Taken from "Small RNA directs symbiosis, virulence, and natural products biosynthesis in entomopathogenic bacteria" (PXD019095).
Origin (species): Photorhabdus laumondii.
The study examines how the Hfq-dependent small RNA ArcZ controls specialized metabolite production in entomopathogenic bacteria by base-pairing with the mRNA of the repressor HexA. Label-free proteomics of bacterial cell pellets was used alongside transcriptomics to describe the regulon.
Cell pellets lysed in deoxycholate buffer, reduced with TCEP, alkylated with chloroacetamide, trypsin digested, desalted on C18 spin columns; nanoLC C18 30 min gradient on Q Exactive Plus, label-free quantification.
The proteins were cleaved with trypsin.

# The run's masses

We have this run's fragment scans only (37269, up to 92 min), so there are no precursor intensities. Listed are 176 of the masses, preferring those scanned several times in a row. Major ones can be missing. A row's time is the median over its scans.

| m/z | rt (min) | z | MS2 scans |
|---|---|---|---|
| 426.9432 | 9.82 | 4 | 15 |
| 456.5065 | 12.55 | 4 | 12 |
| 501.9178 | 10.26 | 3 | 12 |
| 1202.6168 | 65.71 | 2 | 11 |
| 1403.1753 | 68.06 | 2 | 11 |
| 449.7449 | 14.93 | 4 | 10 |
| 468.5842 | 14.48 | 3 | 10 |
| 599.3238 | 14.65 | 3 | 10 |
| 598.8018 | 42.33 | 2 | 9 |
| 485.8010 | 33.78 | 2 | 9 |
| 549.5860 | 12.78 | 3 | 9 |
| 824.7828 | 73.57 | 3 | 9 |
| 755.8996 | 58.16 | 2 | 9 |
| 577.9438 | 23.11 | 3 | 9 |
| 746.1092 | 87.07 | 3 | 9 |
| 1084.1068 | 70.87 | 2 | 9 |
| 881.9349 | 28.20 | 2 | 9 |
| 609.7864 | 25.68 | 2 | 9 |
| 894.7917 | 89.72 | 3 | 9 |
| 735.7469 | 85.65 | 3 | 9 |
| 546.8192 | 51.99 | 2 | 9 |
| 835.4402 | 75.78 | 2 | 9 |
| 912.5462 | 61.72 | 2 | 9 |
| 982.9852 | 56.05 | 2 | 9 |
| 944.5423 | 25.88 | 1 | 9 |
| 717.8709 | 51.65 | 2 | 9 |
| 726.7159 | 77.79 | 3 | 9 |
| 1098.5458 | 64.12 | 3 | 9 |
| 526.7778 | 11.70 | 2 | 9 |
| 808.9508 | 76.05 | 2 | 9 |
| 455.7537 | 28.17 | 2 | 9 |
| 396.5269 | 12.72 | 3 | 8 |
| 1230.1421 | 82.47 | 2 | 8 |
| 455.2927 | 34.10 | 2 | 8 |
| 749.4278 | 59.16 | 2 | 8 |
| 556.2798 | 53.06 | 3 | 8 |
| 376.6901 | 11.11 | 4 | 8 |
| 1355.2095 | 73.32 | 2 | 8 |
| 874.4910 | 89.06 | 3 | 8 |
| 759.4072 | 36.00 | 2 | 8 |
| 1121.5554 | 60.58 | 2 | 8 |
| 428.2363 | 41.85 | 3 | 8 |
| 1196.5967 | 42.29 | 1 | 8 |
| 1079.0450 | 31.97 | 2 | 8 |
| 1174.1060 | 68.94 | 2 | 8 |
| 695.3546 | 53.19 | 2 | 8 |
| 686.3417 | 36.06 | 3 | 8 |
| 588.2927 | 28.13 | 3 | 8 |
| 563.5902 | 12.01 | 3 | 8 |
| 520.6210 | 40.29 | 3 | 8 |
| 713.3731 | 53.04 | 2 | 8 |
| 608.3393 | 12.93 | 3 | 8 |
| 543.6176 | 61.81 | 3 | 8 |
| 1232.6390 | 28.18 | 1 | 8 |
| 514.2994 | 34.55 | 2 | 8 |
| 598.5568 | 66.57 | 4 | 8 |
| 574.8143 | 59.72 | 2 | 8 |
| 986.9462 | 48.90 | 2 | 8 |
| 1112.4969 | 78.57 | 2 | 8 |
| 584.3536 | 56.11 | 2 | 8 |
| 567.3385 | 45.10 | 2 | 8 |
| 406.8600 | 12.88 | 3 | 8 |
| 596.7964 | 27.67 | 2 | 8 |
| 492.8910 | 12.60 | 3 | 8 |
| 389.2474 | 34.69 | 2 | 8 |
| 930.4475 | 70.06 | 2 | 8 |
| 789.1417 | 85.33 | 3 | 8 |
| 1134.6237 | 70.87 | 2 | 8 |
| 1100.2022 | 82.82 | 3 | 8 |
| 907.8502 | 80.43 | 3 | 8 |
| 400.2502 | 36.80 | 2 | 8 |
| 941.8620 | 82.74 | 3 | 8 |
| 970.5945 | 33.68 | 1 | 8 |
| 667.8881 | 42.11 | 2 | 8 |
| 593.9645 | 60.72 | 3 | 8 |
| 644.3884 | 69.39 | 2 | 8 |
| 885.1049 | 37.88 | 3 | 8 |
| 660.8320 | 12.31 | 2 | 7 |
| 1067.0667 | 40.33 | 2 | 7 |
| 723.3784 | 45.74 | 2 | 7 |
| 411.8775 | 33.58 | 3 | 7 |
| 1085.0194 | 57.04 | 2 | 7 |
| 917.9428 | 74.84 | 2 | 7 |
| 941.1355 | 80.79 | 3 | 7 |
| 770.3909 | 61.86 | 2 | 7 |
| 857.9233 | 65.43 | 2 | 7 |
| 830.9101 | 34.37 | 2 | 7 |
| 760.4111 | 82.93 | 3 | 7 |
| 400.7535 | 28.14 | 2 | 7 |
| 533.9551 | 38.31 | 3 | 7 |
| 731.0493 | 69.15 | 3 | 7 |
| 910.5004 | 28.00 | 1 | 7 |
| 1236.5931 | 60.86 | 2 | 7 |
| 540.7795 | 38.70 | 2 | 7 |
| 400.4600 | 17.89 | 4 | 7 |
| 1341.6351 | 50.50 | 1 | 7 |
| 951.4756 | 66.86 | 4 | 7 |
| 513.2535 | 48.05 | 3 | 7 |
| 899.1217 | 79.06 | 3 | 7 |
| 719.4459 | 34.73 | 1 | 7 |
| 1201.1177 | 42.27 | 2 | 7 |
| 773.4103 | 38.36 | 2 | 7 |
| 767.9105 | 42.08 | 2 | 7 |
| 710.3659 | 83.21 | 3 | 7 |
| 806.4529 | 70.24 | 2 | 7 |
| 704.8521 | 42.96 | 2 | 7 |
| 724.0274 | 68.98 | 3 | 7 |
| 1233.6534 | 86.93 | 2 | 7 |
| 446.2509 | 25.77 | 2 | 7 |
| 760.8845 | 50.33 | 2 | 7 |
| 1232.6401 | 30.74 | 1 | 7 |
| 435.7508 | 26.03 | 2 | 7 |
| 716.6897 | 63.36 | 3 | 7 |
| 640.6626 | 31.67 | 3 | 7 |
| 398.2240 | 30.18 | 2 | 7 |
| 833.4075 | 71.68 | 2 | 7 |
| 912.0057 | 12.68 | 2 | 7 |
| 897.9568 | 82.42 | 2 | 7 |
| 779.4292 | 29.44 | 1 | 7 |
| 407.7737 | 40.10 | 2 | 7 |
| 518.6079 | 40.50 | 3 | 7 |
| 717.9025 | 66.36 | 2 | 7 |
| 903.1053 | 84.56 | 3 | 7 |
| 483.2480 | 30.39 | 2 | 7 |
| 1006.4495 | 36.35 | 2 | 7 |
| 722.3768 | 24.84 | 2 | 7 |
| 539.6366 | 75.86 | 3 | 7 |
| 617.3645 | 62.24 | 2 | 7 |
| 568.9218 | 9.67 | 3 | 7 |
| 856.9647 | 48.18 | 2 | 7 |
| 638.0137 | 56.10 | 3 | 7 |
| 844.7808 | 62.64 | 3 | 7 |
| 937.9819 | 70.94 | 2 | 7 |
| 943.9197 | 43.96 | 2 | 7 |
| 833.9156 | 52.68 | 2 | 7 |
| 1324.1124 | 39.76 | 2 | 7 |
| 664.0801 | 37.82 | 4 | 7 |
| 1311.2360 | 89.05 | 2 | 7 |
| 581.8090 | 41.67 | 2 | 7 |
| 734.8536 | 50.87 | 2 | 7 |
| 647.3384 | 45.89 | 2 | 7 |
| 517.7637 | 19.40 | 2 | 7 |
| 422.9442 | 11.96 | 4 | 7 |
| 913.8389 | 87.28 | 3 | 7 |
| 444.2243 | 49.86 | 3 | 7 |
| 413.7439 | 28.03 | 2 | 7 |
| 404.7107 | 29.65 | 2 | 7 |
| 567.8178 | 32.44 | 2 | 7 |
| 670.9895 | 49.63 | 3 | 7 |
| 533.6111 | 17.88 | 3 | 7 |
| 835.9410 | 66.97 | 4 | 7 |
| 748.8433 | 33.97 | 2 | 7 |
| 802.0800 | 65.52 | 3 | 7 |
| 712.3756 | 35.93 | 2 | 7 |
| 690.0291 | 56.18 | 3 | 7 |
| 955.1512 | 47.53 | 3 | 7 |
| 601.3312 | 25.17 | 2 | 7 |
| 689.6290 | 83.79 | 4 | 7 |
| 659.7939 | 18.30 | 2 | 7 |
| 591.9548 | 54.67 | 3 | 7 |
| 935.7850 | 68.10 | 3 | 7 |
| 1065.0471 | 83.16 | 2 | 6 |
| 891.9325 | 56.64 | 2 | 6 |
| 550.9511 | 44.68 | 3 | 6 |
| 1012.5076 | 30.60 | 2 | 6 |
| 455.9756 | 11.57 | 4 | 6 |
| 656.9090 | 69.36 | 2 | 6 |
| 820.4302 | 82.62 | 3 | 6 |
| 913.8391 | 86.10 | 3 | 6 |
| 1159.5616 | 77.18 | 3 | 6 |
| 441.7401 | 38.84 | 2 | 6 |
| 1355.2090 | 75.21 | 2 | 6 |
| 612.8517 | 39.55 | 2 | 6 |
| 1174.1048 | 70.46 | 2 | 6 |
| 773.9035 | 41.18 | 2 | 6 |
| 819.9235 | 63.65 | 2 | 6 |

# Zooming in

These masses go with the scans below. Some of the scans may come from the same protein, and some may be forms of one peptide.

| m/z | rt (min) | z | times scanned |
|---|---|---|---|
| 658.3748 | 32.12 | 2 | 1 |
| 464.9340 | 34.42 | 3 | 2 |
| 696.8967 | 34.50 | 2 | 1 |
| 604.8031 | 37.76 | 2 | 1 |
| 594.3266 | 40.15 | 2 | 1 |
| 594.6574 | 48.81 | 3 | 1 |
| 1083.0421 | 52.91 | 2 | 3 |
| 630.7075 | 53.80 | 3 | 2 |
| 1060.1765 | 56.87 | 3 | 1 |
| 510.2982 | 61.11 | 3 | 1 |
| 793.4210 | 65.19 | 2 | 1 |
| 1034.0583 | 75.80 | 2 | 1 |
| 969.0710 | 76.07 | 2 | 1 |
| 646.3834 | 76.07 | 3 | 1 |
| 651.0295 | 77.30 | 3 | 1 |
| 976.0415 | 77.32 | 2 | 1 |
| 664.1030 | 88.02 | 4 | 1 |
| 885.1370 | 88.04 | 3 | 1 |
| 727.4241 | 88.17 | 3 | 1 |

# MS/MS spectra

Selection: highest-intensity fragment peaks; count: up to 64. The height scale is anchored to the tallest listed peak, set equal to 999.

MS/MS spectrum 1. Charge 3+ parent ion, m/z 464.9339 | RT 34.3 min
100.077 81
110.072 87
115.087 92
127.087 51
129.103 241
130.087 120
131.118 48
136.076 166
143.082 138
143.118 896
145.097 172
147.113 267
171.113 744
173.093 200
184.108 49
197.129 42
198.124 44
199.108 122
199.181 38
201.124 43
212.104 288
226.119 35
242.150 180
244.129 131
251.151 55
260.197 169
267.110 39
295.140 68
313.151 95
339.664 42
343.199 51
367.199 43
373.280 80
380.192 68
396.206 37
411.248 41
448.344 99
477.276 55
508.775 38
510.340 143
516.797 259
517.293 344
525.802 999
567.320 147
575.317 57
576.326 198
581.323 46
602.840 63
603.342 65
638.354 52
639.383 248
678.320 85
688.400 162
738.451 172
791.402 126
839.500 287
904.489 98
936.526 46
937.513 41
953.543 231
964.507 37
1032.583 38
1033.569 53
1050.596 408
Identified fragments: 147.113 = y1+ +K, 260.197 = y2+ +L, 373.280 = y3+ +L, 510.340 = y4+ +H, 639.383 = y5+ +E, 738.451 = y6+ +V, 839.500 = y7+ +T, 953.543 = y8+ +N, 477.276 = y8++, 1050.596 = y9+ +P, 525.802 = y9++, 576.326 = y10++ +T, 171.113 = b2+ +VA, 242.150 = b3+ +A, 343.199 = b4+ +T, 129.103 = y1-H2O+, 130.087 = y1-NH3+, 411.248 = y7-H2O++, 1032.583 = y9-H2O+, 1033.569 = y9-NH3+, 516.797 = y9-H2O++, 517.293 = y9-NH3++, 602.840 = y11-H2O++, 638.354 = y12-H2O++, 143.118 = a2+, 115.087 = AA-CO internal, 143.082 = AA internal, 145.097 = AT-CO internal, 173.093 = AT internal, 184.108 = PN-CO internal, 199.108 = TP internal, 201.124 = TV internal, 212.104 = PN internal, 226.119 = AAT-H2O internal, 244.129 = AAT internal, 251.151 = HL internal, 267.110 = EH internal, 295.140 = TPN-H2O internal, 313.151 = TPN internal, 380.192 = EHL internal, 678.320 = PNTVEH internal, 110.072 = Imm-H, 603.342 = y11-H2O++ M+1
Leading candidate: VAATPNTVEHLLK (very high, 99%)

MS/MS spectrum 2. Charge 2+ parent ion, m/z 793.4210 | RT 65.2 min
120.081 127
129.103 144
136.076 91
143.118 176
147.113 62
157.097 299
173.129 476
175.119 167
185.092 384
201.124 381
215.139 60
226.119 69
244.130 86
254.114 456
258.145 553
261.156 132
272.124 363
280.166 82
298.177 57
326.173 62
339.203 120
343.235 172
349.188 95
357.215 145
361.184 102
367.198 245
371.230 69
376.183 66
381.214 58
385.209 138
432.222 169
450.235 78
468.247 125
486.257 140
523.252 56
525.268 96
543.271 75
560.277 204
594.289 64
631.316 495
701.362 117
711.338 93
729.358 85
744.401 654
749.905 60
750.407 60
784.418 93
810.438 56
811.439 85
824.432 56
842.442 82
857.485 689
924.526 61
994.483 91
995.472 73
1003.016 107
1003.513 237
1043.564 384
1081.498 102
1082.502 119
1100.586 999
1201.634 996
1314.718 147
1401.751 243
Identified fragments: 175.119 = y1+ +R, 361.184 = y3+ +GE, 432.222 = y4+ +A, 560.277 = y5+ +Q, 631.316 = y6+ +A, 744.401 = y7+ +L, 857.485 = y8+ +L, 1043.564 = y9+ +W, 1100.586 = y10+ +G, 1201.634 = y11+ +T, 1314.718 = y12+ +L, 1401.751 = y13+ +S, 749.905 = y14++ +P, 185.092 = b2+ +SP, 272.124 = b3+ +S, 385.209 = b4+ +L, 486.257 = b5+ +T, 729.358 = b7+ +GW, 842.442 = b8+ +L, 254.114 = b3-H2O+, 367.198 = b4-H2O+, 468.247 = b5-H2O+, 525.268 = b6-H2O+, 824.432 = b8-H2O+, 157.097 = a2+, 244.130 = a3+, 357.215 = a4+, 701.362 = a7+, 784.418 = parent-H2O++, 173.129 = SL-CO internal, 201.124 = SL internal, 215.139 = LT internal, 280.166 = PSL-H2O internal, 298.177 = PSL internal, 750.407 = y14++ M+1
Leading candidate: SPSLTGWLLAQAGER (very high, 99%)

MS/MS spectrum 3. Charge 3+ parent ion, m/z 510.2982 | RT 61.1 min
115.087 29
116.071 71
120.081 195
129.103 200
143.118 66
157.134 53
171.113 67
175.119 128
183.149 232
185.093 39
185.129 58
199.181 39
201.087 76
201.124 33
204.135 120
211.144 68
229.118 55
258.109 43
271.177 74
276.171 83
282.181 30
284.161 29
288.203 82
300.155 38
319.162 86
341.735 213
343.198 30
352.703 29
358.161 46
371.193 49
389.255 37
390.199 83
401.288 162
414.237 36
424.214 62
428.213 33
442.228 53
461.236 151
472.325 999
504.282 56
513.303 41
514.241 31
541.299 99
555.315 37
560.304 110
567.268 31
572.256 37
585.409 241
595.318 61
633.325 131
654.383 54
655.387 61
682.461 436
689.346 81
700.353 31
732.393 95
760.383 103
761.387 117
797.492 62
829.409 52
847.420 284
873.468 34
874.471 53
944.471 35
Identified fragments: 175.119 = y1+ +R, 288.203 = y2+ +I, 401.288 = y3+ +I, 472.325 = y4+ +A, 585.409 = y5+ +I, 682.461 = y6+ +P, 341.735 = y6++, 797.492 = y7+ +D, 513.303 = y9++ +EV, 276.171 = b2+ +FK, 389.255 = b3+ +L, 504.282 = b4+ +D, 633.325 = b5+ +E, 732.393 = b6+ +V, 847.420 = b7+ +D, 424.214 = b7++, 944.471 = b8+ +P, 271.177 = y2-NH3+, 829.409 = b7-H2O+, 157.134 = IA-CO internal, 183.149 = PI-CO internal, 185.129 = IA internal, 201.124 = LD-CO internal, 211.144 = PI internal, 229.118 = LD internal, 282.181 = PIA internal, 358.161 = LDE internal, 120.081 = Imm-F
Leading candidate: FKLDEVDPIAIIR (very high, 99%)
Likely also present: VAAEGIILAEVAADGK [z=3] - 171.113 = b2+, 204.135 = y2+, 319.162 = y3+, 371.193 = b4+, 390.199 = y4+, 428.213 = b5+, 461.236 = y5+, 541.299 = b6+, 560.304 = y6+, 654.383 = b7+, 689.346 = y7+, 760.383 = y8+, 873.468 = y9+

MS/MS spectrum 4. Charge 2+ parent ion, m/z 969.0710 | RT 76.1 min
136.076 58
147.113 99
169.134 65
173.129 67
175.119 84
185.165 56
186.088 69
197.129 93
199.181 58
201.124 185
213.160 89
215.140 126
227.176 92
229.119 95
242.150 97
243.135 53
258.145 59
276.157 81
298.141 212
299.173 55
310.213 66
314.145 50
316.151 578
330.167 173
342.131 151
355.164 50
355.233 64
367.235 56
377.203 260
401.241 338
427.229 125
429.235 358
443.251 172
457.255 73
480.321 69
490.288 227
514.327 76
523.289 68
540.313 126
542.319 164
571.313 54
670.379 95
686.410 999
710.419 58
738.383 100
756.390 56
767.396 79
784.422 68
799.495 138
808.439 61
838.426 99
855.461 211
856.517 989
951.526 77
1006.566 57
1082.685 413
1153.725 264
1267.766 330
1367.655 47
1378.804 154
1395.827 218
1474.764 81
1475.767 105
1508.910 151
Identified fragments: 147.113 = y1+ +K, 276.157 = y2+ +E, 377.203 = y3+ +T, 490.288 = y4+ +L, 686.410 = y6+ +PV, 799.495 = y7+ +L, 856.517 = y8+ +G, 1082.685 = y10+ +LI, 1153.725 = y11+ +A, 1267.766 = y12+ +N, 1395.827 = y13+ +Q, 1508.910 = y14+ +L, 201.124 = b2+ +VT, 316.151 = b3+ +D, 429.235 = b4+ +I, 542.319 = b5+ +L, 670.379 = b6+ +Q, 784.422 = b7+ +N, 855.461 = b8+ +A, 258.145 = y2-H2O+, 1378.804 = y13-NH3+, 298.141 = b3-H2O+, 767.396 = b7-NH3+, 838.426 = b8-NH3+, 173.129 = a2+, 401.241 = a4+, 514.327 = a5+, 169.134 = PV-CO internal, 185.165 = VL-CO internal, 186.088 = NA internal, 197.129 = PV internal, 199.181 = IL-CO internal, 213.160 = VL internal, 215.140 = LT internal, 227.176 = IL internal, 229.119 = DI internal, 242.150 = LQ internal, 299.173 = NAL internal, 310.213 = LPV internal, 314.145 = QNA internal, 330.167 = TDI internal, 355.233 = ILQ internal, 367.235 = GLPV internal, 427.229 = LQNA internal, 443.251 = TDIL internal, 540.313 = PVLTE internal
Leading candidate: VTDILQNALIGLPVLTEK (very high, 99%)

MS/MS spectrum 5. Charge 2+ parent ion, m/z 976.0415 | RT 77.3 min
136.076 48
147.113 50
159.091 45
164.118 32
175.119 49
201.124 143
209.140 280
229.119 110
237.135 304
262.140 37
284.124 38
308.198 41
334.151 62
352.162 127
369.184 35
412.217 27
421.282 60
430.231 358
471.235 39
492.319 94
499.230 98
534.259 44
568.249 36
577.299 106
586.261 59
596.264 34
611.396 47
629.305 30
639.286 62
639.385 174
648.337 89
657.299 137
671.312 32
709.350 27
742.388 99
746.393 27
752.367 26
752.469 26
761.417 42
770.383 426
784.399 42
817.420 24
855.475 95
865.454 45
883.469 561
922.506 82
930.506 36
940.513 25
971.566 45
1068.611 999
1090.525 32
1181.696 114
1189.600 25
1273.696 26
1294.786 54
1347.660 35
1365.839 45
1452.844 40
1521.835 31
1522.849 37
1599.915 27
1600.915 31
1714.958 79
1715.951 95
Identified fragments: 147.113 = y1+ +K, 262.140 = y2+ +D, 430.231 = y4+ +PA, 577.299 = y5+ +F, 648.337 = y6+ +A, 761.417 = y7+ +L, 971.566 = y9+ +PL, 1068.611 = y10+ +P, 1181.696 = y11+ +I, 1294.786 = y12+ +L, 1452.844 = y14+ +SA, 1599.915 = y15+ +F, 1714.958 = y16+ +D, 237.135 = b2+ +HV, 352.162 = b3+ +D, 499.230 = b4+ +F, 586.261 = b5+ +S, 657.299 = b6+ +A, 770.383 = b7+ +L, 883.469 = b8+ +I, 1521.835 = b14+, 412.217 = y4-H2O+, 639.385 = y12-NH3++, 334.151 = b3-H2O+, 568.249 = b5-H2O+, 639.286 = b6-H2O+, 752.367 = b7-H2O+, 865.454 = b8-H2O+, 209.140 = a2+, 471.235 = a4+, 629.305 = a6+, 742.388 = a7+, 855.475 = a8+, 284.124 = PAD internal, 308.198 = IPP internal, 421.282 = LIPP internal, 492.319 = PPLLA internal, 1522.849 = b14+ M+1, 1600.915 = y15+ M+1, 1715.951 = y16+ M+1
Leading candidate: HVDFSALIPPLLAFPADK (very high, 99%)

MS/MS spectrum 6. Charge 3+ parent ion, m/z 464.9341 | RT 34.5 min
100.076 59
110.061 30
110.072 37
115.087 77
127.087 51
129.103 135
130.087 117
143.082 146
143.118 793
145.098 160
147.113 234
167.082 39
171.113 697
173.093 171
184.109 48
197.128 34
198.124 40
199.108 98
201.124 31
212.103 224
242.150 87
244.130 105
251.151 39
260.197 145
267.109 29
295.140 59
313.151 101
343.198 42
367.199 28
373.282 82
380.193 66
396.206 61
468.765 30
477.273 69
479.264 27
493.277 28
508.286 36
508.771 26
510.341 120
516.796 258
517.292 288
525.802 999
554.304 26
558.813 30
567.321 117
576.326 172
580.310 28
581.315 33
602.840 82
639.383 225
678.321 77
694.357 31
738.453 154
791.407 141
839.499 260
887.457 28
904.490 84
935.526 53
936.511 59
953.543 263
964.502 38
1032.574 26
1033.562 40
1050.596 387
Same precursor as scan 1 and at about the same time. The peaks in common include that scan's y5+, y6+, y7+, y8+, y8++, y9+, y9++ and y10++.
Identified fragments: 147.113 = y1+ +K, 260.197 = y2+ +L, 373.282 = y3+ +L, 510.341 = y4+ +H, 639.383 = y5+ +E, 738.453 = y6+ +V, 839.499 = y7+ +T, 953.543 = y8+ +N, 477.273 = y8++, 1050.596 = y9+ +P, 525.802 = y9++, 576.326 = y10++ +T, 171.113 = b2+ +VA, 242.150 = b3+ +A, 343.198 = b4+ +T, 129.103 = y1-H2O+, 130.087 = y1-NH3+, 935.526 = y8-H2O+, 936.511 = y8-NH3+, 468.765 = y8-NH3++, 1033.562 = y9-NH3+, 516.796 = y9-H2O++, 517.292 = y9-NH3++, 602.840 = y11-H2O++, 143.118 = a2+, 115.087 = AA-CO internal, 143.082 = AA internal, 145.098 = AT-CO internal, 173.093 = AT internal, 184.109 = PN-CO internal, 199.108 = TP internal, 201.124 = TV internal, 212.103 = PN internal, 244.130 = AAT internal, 251.151 = HL internal, 267.109 = EH internal, 295.140 = TPN-H2O internal, 313.151 = TPN internal, 380.193 = EHL internal, 479.264 = VEHL internal, 493.277 = EHLL internal, 678.321 = PNTVEH internal, 110.072 = Imm-H
Leading candidate: VAATPNTVEHLLK (very high, 99%)

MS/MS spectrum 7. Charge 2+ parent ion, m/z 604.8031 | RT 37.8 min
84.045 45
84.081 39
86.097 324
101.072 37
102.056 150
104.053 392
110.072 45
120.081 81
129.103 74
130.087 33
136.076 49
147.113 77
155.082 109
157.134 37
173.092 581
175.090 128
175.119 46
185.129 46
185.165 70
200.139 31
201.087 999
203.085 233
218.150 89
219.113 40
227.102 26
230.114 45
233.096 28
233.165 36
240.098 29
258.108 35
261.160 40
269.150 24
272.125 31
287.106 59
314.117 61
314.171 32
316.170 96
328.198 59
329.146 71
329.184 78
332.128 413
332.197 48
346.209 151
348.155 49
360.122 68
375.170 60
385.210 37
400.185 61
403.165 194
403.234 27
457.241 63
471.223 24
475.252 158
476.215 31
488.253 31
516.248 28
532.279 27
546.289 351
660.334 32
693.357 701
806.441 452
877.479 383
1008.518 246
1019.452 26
Identified fragments: 147.113 = y1+ +K, 218.150 = y2+ +A, 346.209 = y3+ +Q, 475.252 = y4+ +E, 546.289 = y5+ +A, 693.357 = y6+ +F, 806.441 = y7+ +L, 877.479 = y8+ +A, 1008.518 = y9+ +M, 201.087 = b2+ +AE, 332.128 = b3+ +M, 403.165 = b4+ +A, 516.248 = b5+ +L, 129.103 = y1-H2O+, 130.087 = y1-NH3+, 200.139 = y2-H2O+, 328.198 = y3-H2O+, 329.184 = y3-NH3+, 457.241 = y4-H2O+, 314.117 = b3-H2O+, 173.092 = a2+, 375.170 = a4+, 488.253 = a5+, 157.134 = AL-CO internal, 175.090 = MA-CO internal, 185.129 = AL internal, 203.085 = MA internal, 219.113 = FA internal, 230.114 = EQ-CO internal, 233.165 = LF-CO internal, 240.098 = EQ-H2O internal, 258.108 = EQ internal, 261.160 = LF internal, 316.170 = MAL internal, 329.146 = AEQ internal, 332.197 = ALF internal, 348.155 = FAE internal, 400.185 = AEQA internal, 403.234 = ALFA internal, 476.215 = FAEQ internal, 84.045 = Imm-E-H2O, 84.081 = Imm-K-NH3, 86.097 = Imm-L/I, 101.072 = Imm-Q, 102.056 = Imm-E, 104.053 = Imm-M, 120.081 = Imm-F
Leading candidate: AEMALFAEQAK (very high, 99%)

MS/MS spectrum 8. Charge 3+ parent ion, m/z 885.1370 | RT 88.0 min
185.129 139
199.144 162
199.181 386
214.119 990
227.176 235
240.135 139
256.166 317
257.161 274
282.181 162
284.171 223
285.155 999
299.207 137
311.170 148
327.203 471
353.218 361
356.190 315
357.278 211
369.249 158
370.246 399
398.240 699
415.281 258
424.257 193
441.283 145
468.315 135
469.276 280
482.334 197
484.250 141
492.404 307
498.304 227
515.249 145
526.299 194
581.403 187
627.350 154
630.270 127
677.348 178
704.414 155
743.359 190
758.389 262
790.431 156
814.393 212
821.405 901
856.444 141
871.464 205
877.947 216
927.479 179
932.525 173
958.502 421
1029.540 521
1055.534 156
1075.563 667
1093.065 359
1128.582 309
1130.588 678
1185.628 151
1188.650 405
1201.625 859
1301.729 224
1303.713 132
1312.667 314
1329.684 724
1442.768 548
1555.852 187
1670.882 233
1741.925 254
Identified fragments: 284.171 = y2+ +HK, 498.304 = y4+ +TL, 627.350 = y5+ +E, 758.389 = y6+ +M, 871.464 = y7+ +L, 958.502 = y8+ +S, 1029.540 = y9+ +A, 1130.588 = y10+ +T, 1201.625 = y11+ +A, 1329.684 = y12+ +Q, 1442.768 = y13+ +L, 1555.852 = y14+ +L, 1670.882 = y15+ +D, 1741.925 = y16+ +A, 1093.065 = y21++, 1128.582 = y22++ +A, 214.119 = b3+ +AAA, 285.155 = b4+ +A, 398.240 = b5+ +L, 469.276 = b6+ +A, 526.299 = b7+ +G, 1312.667 = y12-NH3+, 257.161 = a4+, 370.246 = a5+, 441.283 = a6+, 185.129 = AL internal, 199.181 = LL-CO internal, 227.176 = LL internal, 256.166 = AAL internal, 327.203 = AAAL internal
Leading candidate: AAAALAGASEVADLLQATASLMETLHK (very high, 99%)

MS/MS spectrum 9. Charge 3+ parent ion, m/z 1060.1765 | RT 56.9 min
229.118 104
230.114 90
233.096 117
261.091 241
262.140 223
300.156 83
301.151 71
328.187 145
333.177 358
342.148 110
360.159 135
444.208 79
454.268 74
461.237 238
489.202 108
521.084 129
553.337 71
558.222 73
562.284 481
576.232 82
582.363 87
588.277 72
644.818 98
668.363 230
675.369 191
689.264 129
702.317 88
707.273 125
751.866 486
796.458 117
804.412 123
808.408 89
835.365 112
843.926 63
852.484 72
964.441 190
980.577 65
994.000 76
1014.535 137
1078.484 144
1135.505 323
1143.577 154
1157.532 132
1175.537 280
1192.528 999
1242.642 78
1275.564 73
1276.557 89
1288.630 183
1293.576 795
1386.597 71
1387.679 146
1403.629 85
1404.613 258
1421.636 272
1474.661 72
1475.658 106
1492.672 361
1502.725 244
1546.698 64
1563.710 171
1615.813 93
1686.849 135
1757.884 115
Identified fragments: 262.140 = y2+ +DK, 333.177 = y3+ +A, 461.237 = y4+ +Q, 562.284 = y5+ +T, 675.369 = y6+ +L, 804.412 = y7+ +E, 964.441 = y8+ +C[Carbamidomethyl], 1078.484 = y9+ +N, 1135.505 = y10+ +G, 1192.528 = y11+ +G, 1293.576 = y12+ +T, 1421.636 = y13+ +Q, 1492.672 = y14+ +A, 1563.710 = y15+ +A, 261.091 = b2+ +EM, 360.159 = b3+ +V, 489.202 = b4+ +E, 576.232 = b5+ +S, 707.273 = b6+ +M, 835.365 = b7+ +K, 1175.537 = b11+, 588.277 = b11++, 1288.630 = b12+ +I, 644.818 = b12++, 1502.725 = b14+ +VD, 751.866 = b14++, 1615.813 = b15+ +L, 808.408 = b15++, 1686.849 = b16+ +A, 843.926 = b16++, 1757.884 = b17+ +A, 994.000 = b19++ +QT, 444.208 = y4-NH3+, 1275.564 = y12-H2O+, 1276.557 = y12-NH3+, 1403.629 = y13-H2O+, 1404.613 = y13-NH3+, 702.317 = y13-H2O++, 1474.661 = y14-H2O+, 342.148 = b3-H2O+, 558.222 = b5-H2O+, 689.264 = b6-H2O+, 1157.532 = b11-H2O+, 233.096 = a2+, 229.118 = VE internal, 230.114 = QT internal, 300.156 = DLA internal, 301.151 = AQT internal, 328.187 = IVD internal, 454.268 = PGSVI internal, 553.337 = PGSVIV internal, 1475.658 = y14-H2O+ M+1
Leading candidate: EMVESMKPGSVIVDLAAQTGGNC[Carbamidomethyl]ELTQADK (very high, 99%)

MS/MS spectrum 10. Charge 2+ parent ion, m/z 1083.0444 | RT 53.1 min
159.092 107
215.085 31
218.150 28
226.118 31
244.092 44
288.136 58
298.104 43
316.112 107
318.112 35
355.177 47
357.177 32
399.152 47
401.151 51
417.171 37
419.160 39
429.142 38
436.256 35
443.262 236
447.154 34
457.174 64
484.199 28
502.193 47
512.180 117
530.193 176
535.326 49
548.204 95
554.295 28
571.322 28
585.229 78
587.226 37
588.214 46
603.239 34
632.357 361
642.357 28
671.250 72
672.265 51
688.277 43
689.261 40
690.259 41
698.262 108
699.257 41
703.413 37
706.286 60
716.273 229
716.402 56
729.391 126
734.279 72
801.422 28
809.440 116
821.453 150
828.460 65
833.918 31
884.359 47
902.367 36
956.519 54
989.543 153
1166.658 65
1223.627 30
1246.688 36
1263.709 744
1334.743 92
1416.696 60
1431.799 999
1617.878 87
Identified fragments: 218.150 = y2+ +AK, 443.262 = y4+ +PQ, 571.322 = y5+ +Q, 642.357 = y6+ +A, 729.391 = y7+ +S, 828.460 = y8+ +V, 956.519 = y9+ +Q, 1166.658 = y11+ +PI, 1263.709 = y12+ +P, 632.357 = y12++, 1334.743 = y13+ +A, 1431.799 = y14+ +P, 716.402 = y14++, 1617.878 = y15+ +W, 809.440 = y15++, 316.112 = b3+ +EGE, 447.154 = b4+ +M, 548.204 = b5+ +T, 734.279 = b6+ +W, 902.367 = b8+ +PA, 554.295 = y5-NH3+, 1246.688 = y12-NH3+, 298.104 = b3-H2O+, 429.142 = b4-H2O+, 530.193 = b5-H2O+, 716.273 = b6-H2O+, 884.359 = b8-H2O+, 419.160 = a4+, 706.286 = a6+, 226.118 = QP internal, 288.136 = TW internal, 318.112 = GEM internal, 355.177 = WPA internal, 436.256 = PPIQ internal, 535.326 = PPIQV internal, 159.092 = Imm-W
Leading candidate: EGEMTWPAPPIQVSAQPQAK (very high, 99%)

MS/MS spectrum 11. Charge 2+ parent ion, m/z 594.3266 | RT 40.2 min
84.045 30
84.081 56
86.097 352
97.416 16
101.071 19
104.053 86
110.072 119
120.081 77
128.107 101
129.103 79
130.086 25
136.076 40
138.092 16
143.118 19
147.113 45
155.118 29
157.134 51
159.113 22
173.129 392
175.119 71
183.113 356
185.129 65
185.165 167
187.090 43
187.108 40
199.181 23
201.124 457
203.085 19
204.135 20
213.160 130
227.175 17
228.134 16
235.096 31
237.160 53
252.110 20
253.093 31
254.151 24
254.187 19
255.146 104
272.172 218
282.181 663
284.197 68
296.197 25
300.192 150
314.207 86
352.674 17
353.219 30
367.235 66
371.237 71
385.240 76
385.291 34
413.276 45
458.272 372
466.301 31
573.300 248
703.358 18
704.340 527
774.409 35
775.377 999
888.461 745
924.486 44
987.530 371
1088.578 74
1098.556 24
Identified fragments: 175.119 = y1+ +R, 272.172 = y2+ +P, 371.237 = y3+ +V, 458.272 = y4+ +S, 573.300 = y5+ +D, 704.340 = y6+ +M, 352.674 = y6++, 775.377 = y7+ +A, 888.461 = y8+ +L, 987.530 = y9+ +V, 1088.578 = y10+ +T, 201.124 = b2+ +VT, 300.192 = b3+ +V, 413.276 = b4+ +L, 255.146 = y2-NH3+, 183.113 = b2-H2O+, 282.181 = b3-H2O+, 466.301 = b5-H2O+, 173.129 = a2+, 157.134 = LA-CO internal, 159.113 = SV-CO internal, 185.129 = LA internal, 185.165 = VL-CO internal, 187.108 = SV internal, 203.085 = AM internal, 213.160 = VL internal, 284.197 = VLA internal, 296.197 = TVL-H2O internal, 314.207 = TVL internal, 385.240 = TVLA internal, 86.097 = Imm-L/I, 104.053 = Imm-M
Leading candidate: VTVLAMDSVPR (very high, 99%)

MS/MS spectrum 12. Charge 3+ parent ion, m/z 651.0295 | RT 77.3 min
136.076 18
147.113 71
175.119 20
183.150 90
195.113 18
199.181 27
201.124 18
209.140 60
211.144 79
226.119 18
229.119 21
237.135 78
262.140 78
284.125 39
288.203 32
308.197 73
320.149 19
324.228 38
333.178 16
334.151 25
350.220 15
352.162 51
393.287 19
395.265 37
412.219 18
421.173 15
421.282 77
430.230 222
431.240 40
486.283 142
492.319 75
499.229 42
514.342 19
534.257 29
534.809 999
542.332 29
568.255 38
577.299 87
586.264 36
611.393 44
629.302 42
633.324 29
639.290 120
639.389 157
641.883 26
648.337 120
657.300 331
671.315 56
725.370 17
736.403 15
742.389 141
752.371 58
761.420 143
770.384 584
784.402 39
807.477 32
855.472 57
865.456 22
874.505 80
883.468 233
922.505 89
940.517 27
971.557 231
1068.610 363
Same neutral mass as scan 5, in a different charge state and at about the same time. Recurring here: scan 5's y1+, y2+, y4+, y5+, y6+, y7+, y9+ and y10+.
Identified fragments: 147.113 = y1+ +K, 262.140 = y2+ +D, 333.178 = y3+ +A, 430.230 = y4+ +P, 577.299 = y5+ +F, 648.337 = y6+ +A, 761.420 = y7+ +L, 874.505 = y8+ +L, 971.557 = y9+ +P, 486.283 = y9++, 1068.610 = y10+ +P, 534.809 = y10++, 237.135 = b2+ +HV, 352.162 = b3+ +D, 499.229 = b4+ +F, 586.264 = b5+ +S, 657.300 = b6+ +A, 770.384 = b7+ +L, 883.468 = b8+ +I, 412.219 = y4-H2O+, 334.151 = b3-H2O+, 568.255 = b5-H2O+, 639.290 = b6-H2O+, 320.149 = b6-H2O++, 752.371 = b7-H2O+, 865.456 = b8-H2O+, 209.140 = a2+, 629.302 = a6+, 742.389 = a7+, 855.472 = a8+, 183.150 = IP-CO internal, 195.113 = PP internal, 211.144 = IP internal, 284.125 = PAD internal, 308.197 = IPP internal, 324.228 = LIP internal, 395.265 = ALIP internal, 421.173 = DFSA internal, 421.282 = LIPP internal, 492.319 = PPLLA internal, 542.332 = PLLAF internal, 639.389 = PPLLAF internal, 431.240 = y4+ M+1
Leading candidate: HVDFSALIPPLLAFPADK (very high, 99%)

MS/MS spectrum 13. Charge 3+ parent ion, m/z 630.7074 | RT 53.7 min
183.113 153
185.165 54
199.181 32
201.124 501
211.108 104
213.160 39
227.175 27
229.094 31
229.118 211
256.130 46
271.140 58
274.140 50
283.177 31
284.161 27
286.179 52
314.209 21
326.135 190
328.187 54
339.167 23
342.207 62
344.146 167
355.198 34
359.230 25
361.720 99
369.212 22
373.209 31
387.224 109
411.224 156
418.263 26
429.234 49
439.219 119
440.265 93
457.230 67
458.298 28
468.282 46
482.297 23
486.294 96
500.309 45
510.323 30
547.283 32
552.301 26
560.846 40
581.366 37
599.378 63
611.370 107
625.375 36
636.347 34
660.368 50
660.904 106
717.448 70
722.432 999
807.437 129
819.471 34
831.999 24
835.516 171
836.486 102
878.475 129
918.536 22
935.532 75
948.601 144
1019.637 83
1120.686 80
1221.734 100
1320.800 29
Identified fragments: 440.265 = y4+, 625.375 = y6+ +GK, 722.432 = y7+ +P, 361.720 = y7++, 835.516 = y8+ +I, 418.263 = y8++, 948.601 = y9+ +L, 1019.637 = y10+ +A, 510.323 = y10++, 1120.686 = y11+ +T, 560.846 = y11++, 1221.734 = y12+ +T, 611.370 = y12++, 1320.800 = y13+ +V, 660.904 = y13++, 717.448 = y14++ +I, 229.118 = b2+ +EV, 344.146 = b3+ +D, 457.230 = b4+ +I, 211.108 = b2-H2O+, 326.135 = b3-H2O+, 439.219 = b4-H2O+, 552.301 = b5-H2O+, 201.124 = a2+, 429.234 = a4+, 185.165 = IV-CO internal, 199.181 = II-CO internal, 213.160 = IV internal, 227.175 = II internal, 256.130 = TTA-H2O internal, 274.140 = TTA internal, 283.177 = PGK internal, 286.179 = TAL internal, 314.209 = IVT internal, 328.187 = VDI internal, 342.207 = DII internal, 373.209 = VTTA internal, 387.224 = TTAL internal
Leading candidate: EVDIIVTTALIPGKPAPR (very high, 99%)
Likely also present: VGNLAFLDVTGR [z=2] - 271.140 = b3+, 547.283 = y5+, 660.368 = y6+, 807.437 = y7+, 878.475 = y8+

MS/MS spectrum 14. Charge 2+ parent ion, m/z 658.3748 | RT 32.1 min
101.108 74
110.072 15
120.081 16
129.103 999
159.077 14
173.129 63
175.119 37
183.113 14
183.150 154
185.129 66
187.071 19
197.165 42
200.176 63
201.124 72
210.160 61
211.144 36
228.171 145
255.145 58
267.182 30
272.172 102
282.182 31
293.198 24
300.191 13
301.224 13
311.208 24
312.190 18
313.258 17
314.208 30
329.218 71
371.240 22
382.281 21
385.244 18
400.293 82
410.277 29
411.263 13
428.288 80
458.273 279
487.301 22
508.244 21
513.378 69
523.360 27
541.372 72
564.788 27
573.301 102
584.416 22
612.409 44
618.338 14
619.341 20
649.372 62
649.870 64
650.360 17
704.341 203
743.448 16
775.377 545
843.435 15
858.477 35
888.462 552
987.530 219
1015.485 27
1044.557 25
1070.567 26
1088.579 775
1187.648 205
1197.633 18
Against scan 11, this peptide measures about 128.10 Da heavier. Shared peaks include scan 11's y3+, y4+, y5+, y6+, y7+, y8+, y9+ and y10+. Moved by the same mass: scan 11's b2+ to 329.218 (b3+ here), b3+ to 428.288 (b4+ here), b4+ to 541.372 (b5+ here).
Identified fragments: 175.119 = y1+ +R, 272.172 = y2+ +P, 371.240 = y3+ +V, 458.273 = y4+ +S, 573.301 = y5+ +D, 704.341 = y6+ +M, 775.377 = y7+ +A, 888.462 = y8+ +L, 987.530 = y9+ +V, 1088.579 = y10+ +T, 1187.648 = y11+ +V, 228.171 = b2+ +KV, 329.218 = b3+ +T, 428.288 = b4+ +V, 541.372 = b5+ +L, 612.409 = b6+ +A, 743.448 = b7+ +M, 858.477 = b8+ +D, 255.145 = y2-NH3+, 1070.567 = y10-H2O+, 210.160 = b2-H2O+, 211.144 = b2-NH3+, 311.208 = b3-H2O+, 312.190 = b3-NH3+, 410.277 = b4-H2O+, 411.263 = b4-NH3+, 523.360 = b5-H2O+, 101.108 = a1+, 200.176 = a2+, 301.224 = a3+, 400.293 = a4+, 513.378 = a5+, 584.416 = a6+, 649.372 = parent-H2O++, 173.129 = VT-CO internal, 183.113 = VT-H2O internal, 185.129 = LA internal, 201.124 = VT internal, 282.182 = VTV-H2O internal, 300.191 = VTV internal, 314.208 = TVL internal, 385.244 = TVLA internal, 649.870 = parent-H2O++ M+1
Leading candidate: KVTVLAMDSVPR (very high, 99%)

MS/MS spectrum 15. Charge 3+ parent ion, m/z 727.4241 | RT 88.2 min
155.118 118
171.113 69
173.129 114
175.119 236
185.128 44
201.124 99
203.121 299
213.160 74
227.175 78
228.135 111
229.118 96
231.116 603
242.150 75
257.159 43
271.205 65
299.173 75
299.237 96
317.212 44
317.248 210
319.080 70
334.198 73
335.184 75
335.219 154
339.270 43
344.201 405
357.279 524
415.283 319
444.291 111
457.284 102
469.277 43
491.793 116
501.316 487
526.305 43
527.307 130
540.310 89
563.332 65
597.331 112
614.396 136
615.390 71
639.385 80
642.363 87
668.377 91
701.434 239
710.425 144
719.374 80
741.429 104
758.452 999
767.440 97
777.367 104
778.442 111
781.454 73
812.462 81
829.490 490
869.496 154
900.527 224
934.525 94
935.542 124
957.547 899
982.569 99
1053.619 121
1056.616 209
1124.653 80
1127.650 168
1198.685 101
Identified fragments: 175.119 = y1+ +R, 444.291 = y4+ +AVV, 501.316 = y5+ +G, 614.396 = y6+ +L, 701.434 = y7+ +S, 758.452 = y8+ +G, 829.490 = y9+ +A, 900.527 = y10+ +A, 957.547 = y11+ +G, 1056.616 = y12+ +V, 1127.650 = y13+ +A, 1198.685 = y14+ +A, 231.116 = b2+ +VM, 344.201 = b3+ +I, 457.284 = b4+ +I, 642.363 = b7+ +GAG, 741.429 = b8+ +V, 812.462 = b9+ +A, 869.496 = b10+ +G, 982.569 = b11+ +L, 1053.619 = b12+ +A, 1124.653 = b13+ +A, 257.159 = y2-NH3+, 203.121 = a2+, 171.113 = IG internal, 173.129 = SL-CO internal, 185.128 = LA internal, 201.124 = SL internal, 227.175 = II internal, 228.135 = AGV internal, 242.150 = IGA internal, 299.173 = IGAG internal, 615.390 = y6+ M+1
Leading candidate: VMIIGAGVAGLAAVGAAGSLGAVVR (very high, 99%)

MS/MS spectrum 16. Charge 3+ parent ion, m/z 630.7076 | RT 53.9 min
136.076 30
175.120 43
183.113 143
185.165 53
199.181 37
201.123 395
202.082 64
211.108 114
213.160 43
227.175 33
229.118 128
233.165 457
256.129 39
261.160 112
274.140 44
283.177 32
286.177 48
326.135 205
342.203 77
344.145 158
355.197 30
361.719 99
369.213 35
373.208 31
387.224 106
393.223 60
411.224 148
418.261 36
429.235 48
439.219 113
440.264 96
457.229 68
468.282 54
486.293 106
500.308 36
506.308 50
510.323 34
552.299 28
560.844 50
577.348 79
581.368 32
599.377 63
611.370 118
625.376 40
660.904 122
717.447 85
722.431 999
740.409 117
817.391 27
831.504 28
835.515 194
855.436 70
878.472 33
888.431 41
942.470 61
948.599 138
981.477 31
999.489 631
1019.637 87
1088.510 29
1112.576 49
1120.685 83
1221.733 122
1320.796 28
Same precursor as scan 13 and at about the same time. Shared peaks include that scan's y10++, y11+, y11++, y12+, y12++, y13+, y13++ and y14++.
Identified fragments: 175.120 = y1+ +R, 440.264 = y4+ +PAP, 625.376 = y6+ +GK, 722.431 = y7+ +P, 361.719 = y7++, 835.515 = y8+ +I, 418.261 = y8++, 948.599 = y9+ +L, 1019.637 = y10+ +A, 510.323 = y10++, 1120.685 = y11+ +T, 560.844 = y11++, 1221.733 = y12+ +T, 611.370 = y12++, 1320.796 = y13+ +V, 660.904 = y13++, 717.447 = y14++ +I, 831.504 = y16++ +DI, 229.118 = b2+ +EV, 344.145 = b3+ +D, 457.229 = b4+ +I, 211.108 = b2-H2O+, 326.135 = b3-H2O+, 439.219 = b4-H2O+, 552.299 = b5-H2O+, 201.123 = a2+, 429.235 = a4+, 185.165 = IV-CO internal, 199.181 = II-CO internal, 213.160 = IV internal, 227.175 = II internal, 256.129 = TTA-H2O internal, 274.140 = TTA internal, 283.177 = PGK internal, 286.177 = TAL internal, 342.203 = DII internal, 373.208 = VTTA internal, 387.224 = TTAL internal
Leading candidate: EVDIIVTTALIPGKPAPR (very high, 99%)

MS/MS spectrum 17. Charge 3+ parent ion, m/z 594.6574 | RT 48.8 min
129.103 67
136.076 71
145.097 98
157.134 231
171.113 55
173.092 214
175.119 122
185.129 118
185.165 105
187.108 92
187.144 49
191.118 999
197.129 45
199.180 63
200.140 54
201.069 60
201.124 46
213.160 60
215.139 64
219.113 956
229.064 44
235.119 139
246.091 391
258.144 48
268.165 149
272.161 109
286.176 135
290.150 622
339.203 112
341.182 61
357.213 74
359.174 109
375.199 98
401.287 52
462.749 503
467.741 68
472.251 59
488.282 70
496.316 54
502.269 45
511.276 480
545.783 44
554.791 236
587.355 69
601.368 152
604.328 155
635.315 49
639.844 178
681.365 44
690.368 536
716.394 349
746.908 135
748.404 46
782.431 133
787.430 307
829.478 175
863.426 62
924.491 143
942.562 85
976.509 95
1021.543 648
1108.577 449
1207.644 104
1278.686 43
Identified fragments: 175.119 = y1+ +R, 401.287 = y3+ +LL, 601.368 = y5+ +AE, 716.394 = y6+ +D, 787.430 = y7+ +A, 924.491 = y8+ +H, 462.749 = y8++, 1021.543 = y9+ +P, 511.276 = y9++, 1108.577 = y10+ +S, 554.791 = y10++, 1207.644 = y11+ +V, 604.328 = y11++, 1278.686 = y12+ +A, 639.844 = y12++, 690.368 = y13++ +T, 746.908 = y14++ +I, 782.431 = y15++ +A, 219.113 = b2+ +AF, 290.150 = b3+ +A, 502.269 = y9-H2O++, 545.783 = y10-H2O++, 681.365 = y13-H2O++, 191.118 = a2+, 145.097 = TA-CO internal, 157.134 = AI-CO internal, 171.113 = AV internal, 173.092 = TA internal, 185.129 = AI internal, 187.108 = VS internal, 187.144 = IT-CO internal, 197.129 = IT-H2O internal, 215.139 = IT internal, 235.119 = PH internal, 258.144 = AVS internal, 268.165 = AIT-H2O internal, 272.161 = TAV internal, 286.176 = AIT internal, 357.213 = AITA internal
Leading candidate: AFAITAVSPHADAELLR (very high, 99%)

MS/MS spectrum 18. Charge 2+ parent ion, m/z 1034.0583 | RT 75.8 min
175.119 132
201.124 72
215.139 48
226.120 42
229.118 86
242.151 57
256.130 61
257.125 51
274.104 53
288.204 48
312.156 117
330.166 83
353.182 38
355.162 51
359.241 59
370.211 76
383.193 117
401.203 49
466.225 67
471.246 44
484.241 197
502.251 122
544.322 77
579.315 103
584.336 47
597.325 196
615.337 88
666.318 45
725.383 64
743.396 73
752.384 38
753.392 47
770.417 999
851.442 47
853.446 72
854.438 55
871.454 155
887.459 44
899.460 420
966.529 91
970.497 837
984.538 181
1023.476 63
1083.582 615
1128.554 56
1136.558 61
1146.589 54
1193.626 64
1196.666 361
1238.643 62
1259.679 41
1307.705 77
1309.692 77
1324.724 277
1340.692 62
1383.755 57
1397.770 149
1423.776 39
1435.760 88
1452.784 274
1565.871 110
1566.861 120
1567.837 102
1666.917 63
Identified fragments: 175.119 = y1+ +R, 288.204 = y2+ +L, 359.241 = y3+ +A, 544.322 = y5+ +NA, 770.417 = y7+ +PE, 899.460 = y8+ +E, 970.497 = y9+ +A, 1083.582 = y10+ +I, 1196.666 = y11+ +L, 1324.724 = y12+ +Q, 1452.784 = y13+ +Q, 1565.871 = y14+ +L, 1666.917 = y15+ +T, 229.118 = b2+ +DL, 330.166 = b3+ +T, 401.203 = b4+ +A, 502.251 = b5+ +T, 615.337 = b6+ +L, 743.396 = b7+ +Q, 871.454 = b8+ +Q, 984.538 = b9+ +L, 753.392 = y7-NH3+, 1307.705 = y12-NH3+, 1435.760 = y13-NH3+, 312.156 = b3-H2O+, 383.193 = b4-H2O+, 484.241 = b5-H2O+, 597.325 = b6-H2O+, 725.383 = b7-H2O+, 853.446 = b8-H2O+, 966.529 = b9-H2O+, 201.124 = a2+, 215.139 = LT internal, 242.151 = LQ internal, 257.125 = QQ internal, 370.211 = LQQ internal, 854.438 = b8-H2O+ M+1, 1566.861 = y14+ M+1
Leading candidate: DLTATLQQLIAEPENAALR (very high, 99%)

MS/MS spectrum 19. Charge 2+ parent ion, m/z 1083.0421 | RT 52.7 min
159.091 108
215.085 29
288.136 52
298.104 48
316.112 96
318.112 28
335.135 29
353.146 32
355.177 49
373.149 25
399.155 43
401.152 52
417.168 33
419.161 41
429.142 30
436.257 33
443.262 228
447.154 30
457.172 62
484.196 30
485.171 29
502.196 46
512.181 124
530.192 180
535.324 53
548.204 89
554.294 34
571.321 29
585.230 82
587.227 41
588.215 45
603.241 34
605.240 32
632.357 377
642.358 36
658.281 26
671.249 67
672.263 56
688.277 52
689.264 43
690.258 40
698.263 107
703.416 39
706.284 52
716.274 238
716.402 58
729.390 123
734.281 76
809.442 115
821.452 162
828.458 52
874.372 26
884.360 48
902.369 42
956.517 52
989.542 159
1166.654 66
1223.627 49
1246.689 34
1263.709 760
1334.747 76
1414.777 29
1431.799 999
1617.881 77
Same precursor as scan 10 and at about the same time. The peaks in common include that scan's y11+, y12+, y12++, y13+, y14+, y14++, y15+ and y15++.
Identified fragments: 443.262 = y4+, 571.321 = y5+ +Q, 642.358 = y6+ +A, 729.390 = y7+ +S, 828.458 = y8+ +V, 956.517 = y9+ +Q, 1166.654 = y11+ +PI, 1263.709 = y12+ +P, 632.357 = y12++, 1334.747 = y13+ +A, 1431.799 = y14+ +P, 716.402 = y14++, 1617.881 = y15+ +W, 809.442 = y15++, 316.112 = b3+ +EGE, 447.154 = b4+ +M, 548.204 = b5+ +T, 734.281 = b6+ +W, 902.369 = b8+ +PA, 554.294 = y5-NH3+, 1246.689 = y12-NH3+, 1414.777 = y14-NH3+, 298.104 = b3-H2O+, 429.142 = b4-H2O+, 530.192 = b5-H2O+, 716.274 = b6-H2O+, 884.360 = b8-H2O+, 419.161 = a4+, 706.284 = a6+, 874.372 = a8+, 288.136 = TW internal, 318.112 = GEM internal, 355.177 = WPA internal, 436.257 = PPIQ internal, 535.324 = PPIQV internal, 159.091 = Imm-W
Leading candidate: EGEMTWPAPPIQVSAQPQAK (very high, 99%)

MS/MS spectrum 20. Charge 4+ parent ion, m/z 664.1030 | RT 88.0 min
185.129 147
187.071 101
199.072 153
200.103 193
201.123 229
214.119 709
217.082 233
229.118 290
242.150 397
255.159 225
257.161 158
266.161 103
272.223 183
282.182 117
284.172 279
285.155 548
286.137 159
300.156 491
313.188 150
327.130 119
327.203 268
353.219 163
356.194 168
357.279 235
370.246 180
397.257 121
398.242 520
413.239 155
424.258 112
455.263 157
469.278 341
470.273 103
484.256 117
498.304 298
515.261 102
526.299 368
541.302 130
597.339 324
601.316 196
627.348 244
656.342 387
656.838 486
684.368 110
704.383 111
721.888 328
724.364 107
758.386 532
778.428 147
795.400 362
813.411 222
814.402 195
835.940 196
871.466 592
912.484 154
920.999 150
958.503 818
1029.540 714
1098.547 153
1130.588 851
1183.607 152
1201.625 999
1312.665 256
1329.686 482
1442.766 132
The same neutral mass as scan 8, at another charge and at about the same time. Shared peaks include scan 8's y6+, y7+, y8+, y9+, y10+, y11+, y12+ and y13+.
Identified fragments: 284.172 = y2+ +HK, 397.257 = y3+ +L, 498.304 = y4+ +T, 627.348 = y5+ +E, 758.386 = y6+ +M, 871.466 = y7+ +L, 958.503 = y8+ +S, 1029.540 = y9+ +A, 1130.588 = y10+ +T, 1201.625 = y11+ +A, 601.316 = y11++, 1329.686 = y12+ +Q, 1442.766 = y13+ +L, 721.888 = y13++, 778.428 = y14++ +L, 835.940 = y15++ +D, 920.999 = y17++ +VA, 214.119 = b3+ +AAA, 285.155 = b4+ +A, 398.242 = b5+ +L, 469.278 = b6+ +A, 526.299 = b7+ +G, 597.339 = b8+ +A, 684.368 = b9+ +S, 813.411 = b10+ +E, 912.484 = b11+ +V, 1098.547 = b13+ +AD, 266.161 = y2-H2O+, 1183.607 = y11-H2O+, 1312.665 = y12-NH3+, 656.342 = y12-H2O++, 656.838 = y12-NH3++, 795.400 = b10-H2O+, 257.161 = a4+, 370.246 = a5+, 185.129 = AL internal, 187.071 = AD internal, 199.072 = SE-H2O internal, 200.103 = QA internal, 201.123 = SL internal, 217.082 = SE internal, 229.118 = EV internal, 242.150 = LQ internal, 286.137 = VAD internal, 300.156 = EVA internal, 313.188 = LQA internal, 327.203 = AAAL internal, 413.239 = ADLL internal, 814.402 = b10+ M+1
Leading candidate: AAAALAGASEVADLLQATASLMETLHK (very high, 99%)

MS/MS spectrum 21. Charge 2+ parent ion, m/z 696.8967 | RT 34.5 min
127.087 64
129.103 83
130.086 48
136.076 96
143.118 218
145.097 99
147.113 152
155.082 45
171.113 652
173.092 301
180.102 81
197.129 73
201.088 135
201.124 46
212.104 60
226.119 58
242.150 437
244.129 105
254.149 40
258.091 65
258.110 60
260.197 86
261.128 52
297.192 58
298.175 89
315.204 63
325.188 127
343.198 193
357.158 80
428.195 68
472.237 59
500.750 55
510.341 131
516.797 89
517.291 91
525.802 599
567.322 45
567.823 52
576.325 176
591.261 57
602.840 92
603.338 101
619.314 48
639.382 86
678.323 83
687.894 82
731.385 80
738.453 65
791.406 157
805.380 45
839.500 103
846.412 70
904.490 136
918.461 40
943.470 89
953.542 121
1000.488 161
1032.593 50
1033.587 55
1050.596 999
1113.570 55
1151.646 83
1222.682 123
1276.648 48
Same neutral mass as scan 1, at another charge and at about the same time. Shared peaks include that scan's y4+, y5+, y6+, y7+, y8+, y9+, y9++ and y10++.
Identified fragments: 147.113 = y1+ +K, 260.197 = y2+ +L, 510.341 = y4+ +HL, 639.382 = y5+ +E, 738.453 = y6+ +V, 839.500 = y7+ +T, 953.542 = y8+ +N, 1050.596 = y9+ +P, 525.802 = y9++, 1151.646 = y10+ +T, 576.325 = y10++, 1222.682 = y11+ +A, 171.113 = b2+ +VA, 242.150 = b3+ +A, 343.198 = b4+ +T, 129.103 = y1-H2O+, 130.086 = y1-NH3+, 1032.593 = y9-H2O+, 516.797 = y9-H2O++, 517.291 = y9-NH3++, 602.840 = y11-H2O++, 325.188 = b4-H2O+, 143.118 = a2+, 315.204 = a4+, 687.894 = parent-H2O++, 145.097 = AT-CO internal, 155.082 = AT-H2O internal, 173.092 = AT internal, 201.124 = TV internal, 212.104 = PN internal, 226.119 = AAT-H2O internal, 244.129 = AAT internal, 678.323 = PNTVEH internal, 603.338 = y11-H2O++ M+1, 1033.587 = y9-H2O+ M+1
Leading candidate: VAATPNTVEHLLK (very high, 99%)
Likely also present: AEGEPC[Carbamidomethyl]VAYIGPDGAGHYVK [z=3] - 201.088 = b2+, 258.110 = b3+, 731.385 = y7+, 846.412 = y8+, 943.470 = y9+, 1000.488 = y10+, 1113.570 = y11+, 1276.648 = y12+

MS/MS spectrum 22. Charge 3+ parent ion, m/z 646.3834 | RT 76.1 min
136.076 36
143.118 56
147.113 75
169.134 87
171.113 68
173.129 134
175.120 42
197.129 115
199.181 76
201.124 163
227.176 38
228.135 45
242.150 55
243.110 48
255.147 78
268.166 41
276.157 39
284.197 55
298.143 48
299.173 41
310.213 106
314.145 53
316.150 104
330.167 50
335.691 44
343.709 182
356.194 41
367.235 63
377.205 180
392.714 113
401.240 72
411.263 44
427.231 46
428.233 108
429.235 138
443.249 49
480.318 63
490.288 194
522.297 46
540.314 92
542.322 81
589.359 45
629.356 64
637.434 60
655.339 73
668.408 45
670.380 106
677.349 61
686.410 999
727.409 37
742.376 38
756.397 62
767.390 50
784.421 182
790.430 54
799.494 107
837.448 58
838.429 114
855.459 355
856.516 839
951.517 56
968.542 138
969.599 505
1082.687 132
Same neutral mass as scan 4, in a different charge state and at about the same time. Recurring here: that scan's y1+, y2+, y3+, y4+, y6+, y7+, y8+ and y10+.
Identified fragments: 147.113 = y1+ +K, 276.157 = y2+ +E, 377.205 = y3+ +T, 490.288 = y4+ +L, 589.359 = y5+ +V, 686.410 = y6+ +P, 343.709 = y6++, 799.494 = y7+ +L, 856.516 = y8+ +G, 969.599 = y9+ +I, 1082.687 = y10+ +L, 201.124 = b2+ +VT, 316.150 = b3+ +D, 429.235 = b4+ +I, 542.322 = b5+ +L, 670.380 = b6+ +Q, 784.421 = b7+ +N, 855.459 = b8+ +A, 968.542 = b9+ +L, 298.143 = b3-H2O+, 767.390 = b7-NH3+, 837.448 = b8-H2O+, 838.429 = b8-NH3+, 951.517 = b9-NH3+, 173.129 = a2+, 401.240 = a4+, 143.118 = IG-CO internal, 169.134 = PV-CO internal, 171.113 = IG internal, 197.129 = PV internal, 199.181 = IL-CO internal, 227.176 = IL internal, 242.150 = LQ internal, 243.110 = QN internal, 268.166 = GLP internal, 284.197 = LIG internal, 299.173 = NAL internal, 310.213 = LPV internal, 314.145 = QNA internal, 330.167 = TDI internal, 356.194 = LQN internal, 367.235 = GLPV internal, 411.263 = PVLT internal, 427.231 = LQNA internal, 443.249 = TDIL internal
Leading candidate: VTDILQNALIGLPVLTEK (very high, 99%)

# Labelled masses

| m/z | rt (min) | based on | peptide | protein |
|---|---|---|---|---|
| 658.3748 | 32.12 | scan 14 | KVTVLAMDSVPR | pntA |
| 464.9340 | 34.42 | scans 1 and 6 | VAATPNTVEHLLK | pntA |
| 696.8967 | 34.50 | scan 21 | VAATPNTVEHLLK | pntA |
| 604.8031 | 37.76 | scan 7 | AEMALFAEQAK | pntA |
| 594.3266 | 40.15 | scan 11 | VTVLAMDSVPR | pntA |
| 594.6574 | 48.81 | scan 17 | AFAITAVSPHADAELLR | Uncharacterized protein (A0A6L9JN01) |
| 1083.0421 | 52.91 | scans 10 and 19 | EGEMTWPAPPIQVSAQPQAK | pntA |
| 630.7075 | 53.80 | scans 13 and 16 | EVDIIVTTALIPGKPAPR | pntA |
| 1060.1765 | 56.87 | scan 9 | EMVESMKPGSVIVDLAAQTGGNC[Carbamidomethyl]ELTQADK | pntA |
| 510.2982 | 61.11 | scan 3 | FKLDEVDPIAIIR | Uncharacterized protein (A0A6L9JN01) |
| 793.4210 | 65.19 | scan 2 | SPSLTGWLLAQAGER | Uncharacterized protein (A0A6L9JN01) |
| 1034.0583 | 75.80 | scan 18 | DLTATLQQLIAEPENAALR | Uncharacterized protein (A0A6L9JN01) |
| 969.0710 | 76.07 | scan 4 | VTDILQNALIGLPVLTEK | Uncharacterized protein (A0A6L9JN01) |
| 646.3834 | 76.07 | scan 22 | VTDILQNALIGLPVLTEK | Uncharacterized protein (A0A6L9JN01) |
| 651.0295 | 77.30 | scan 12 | HVDFSALIPPLLAFPADK | Uncharacterized protein (A0A6L9JN01) |
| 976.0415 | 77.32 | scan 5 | HVDFSALIPPLLAFPADK | Uncharacterized protein (A0A6L9JN01) |
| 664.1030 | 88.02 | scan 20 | AAAALAGASEVADLLQATASLMETLHK | Uncharacterized protein (A0A6L9JN01) |
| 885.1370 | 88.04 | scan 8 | AAAALAGASEVADLLQATASLMETLHK | Uncharacterized protein (A0A6L9JN01) |
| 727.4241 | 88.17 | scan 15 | VMIIGAGVAGLAAVGAAGSLGAVVR | pntA |

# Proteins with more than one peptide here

- Scans 1, 6, 7, 9, 10, 11, 13, 14, 15, 16, 19 and 21: 8 peptides of NAD(P) transhydrogenase subunit alpha (pntA, A0A6L9JKW3). These scans cover residues 16-28, 109-120, 168-192, 237-265, 270-299 and 363-382 of its 509 residues.
- Scans 2, 3, 4, 5, 8, 12, 17, 18, 20 and 22: 7 peptides of Uncharacterized protein (GPY51_18350, A0A6L9JN01). These scans cover residues 14-48, 425-442, 467-481, 653-679, 1103-1121 and 1209-1221 of its 1227 residues.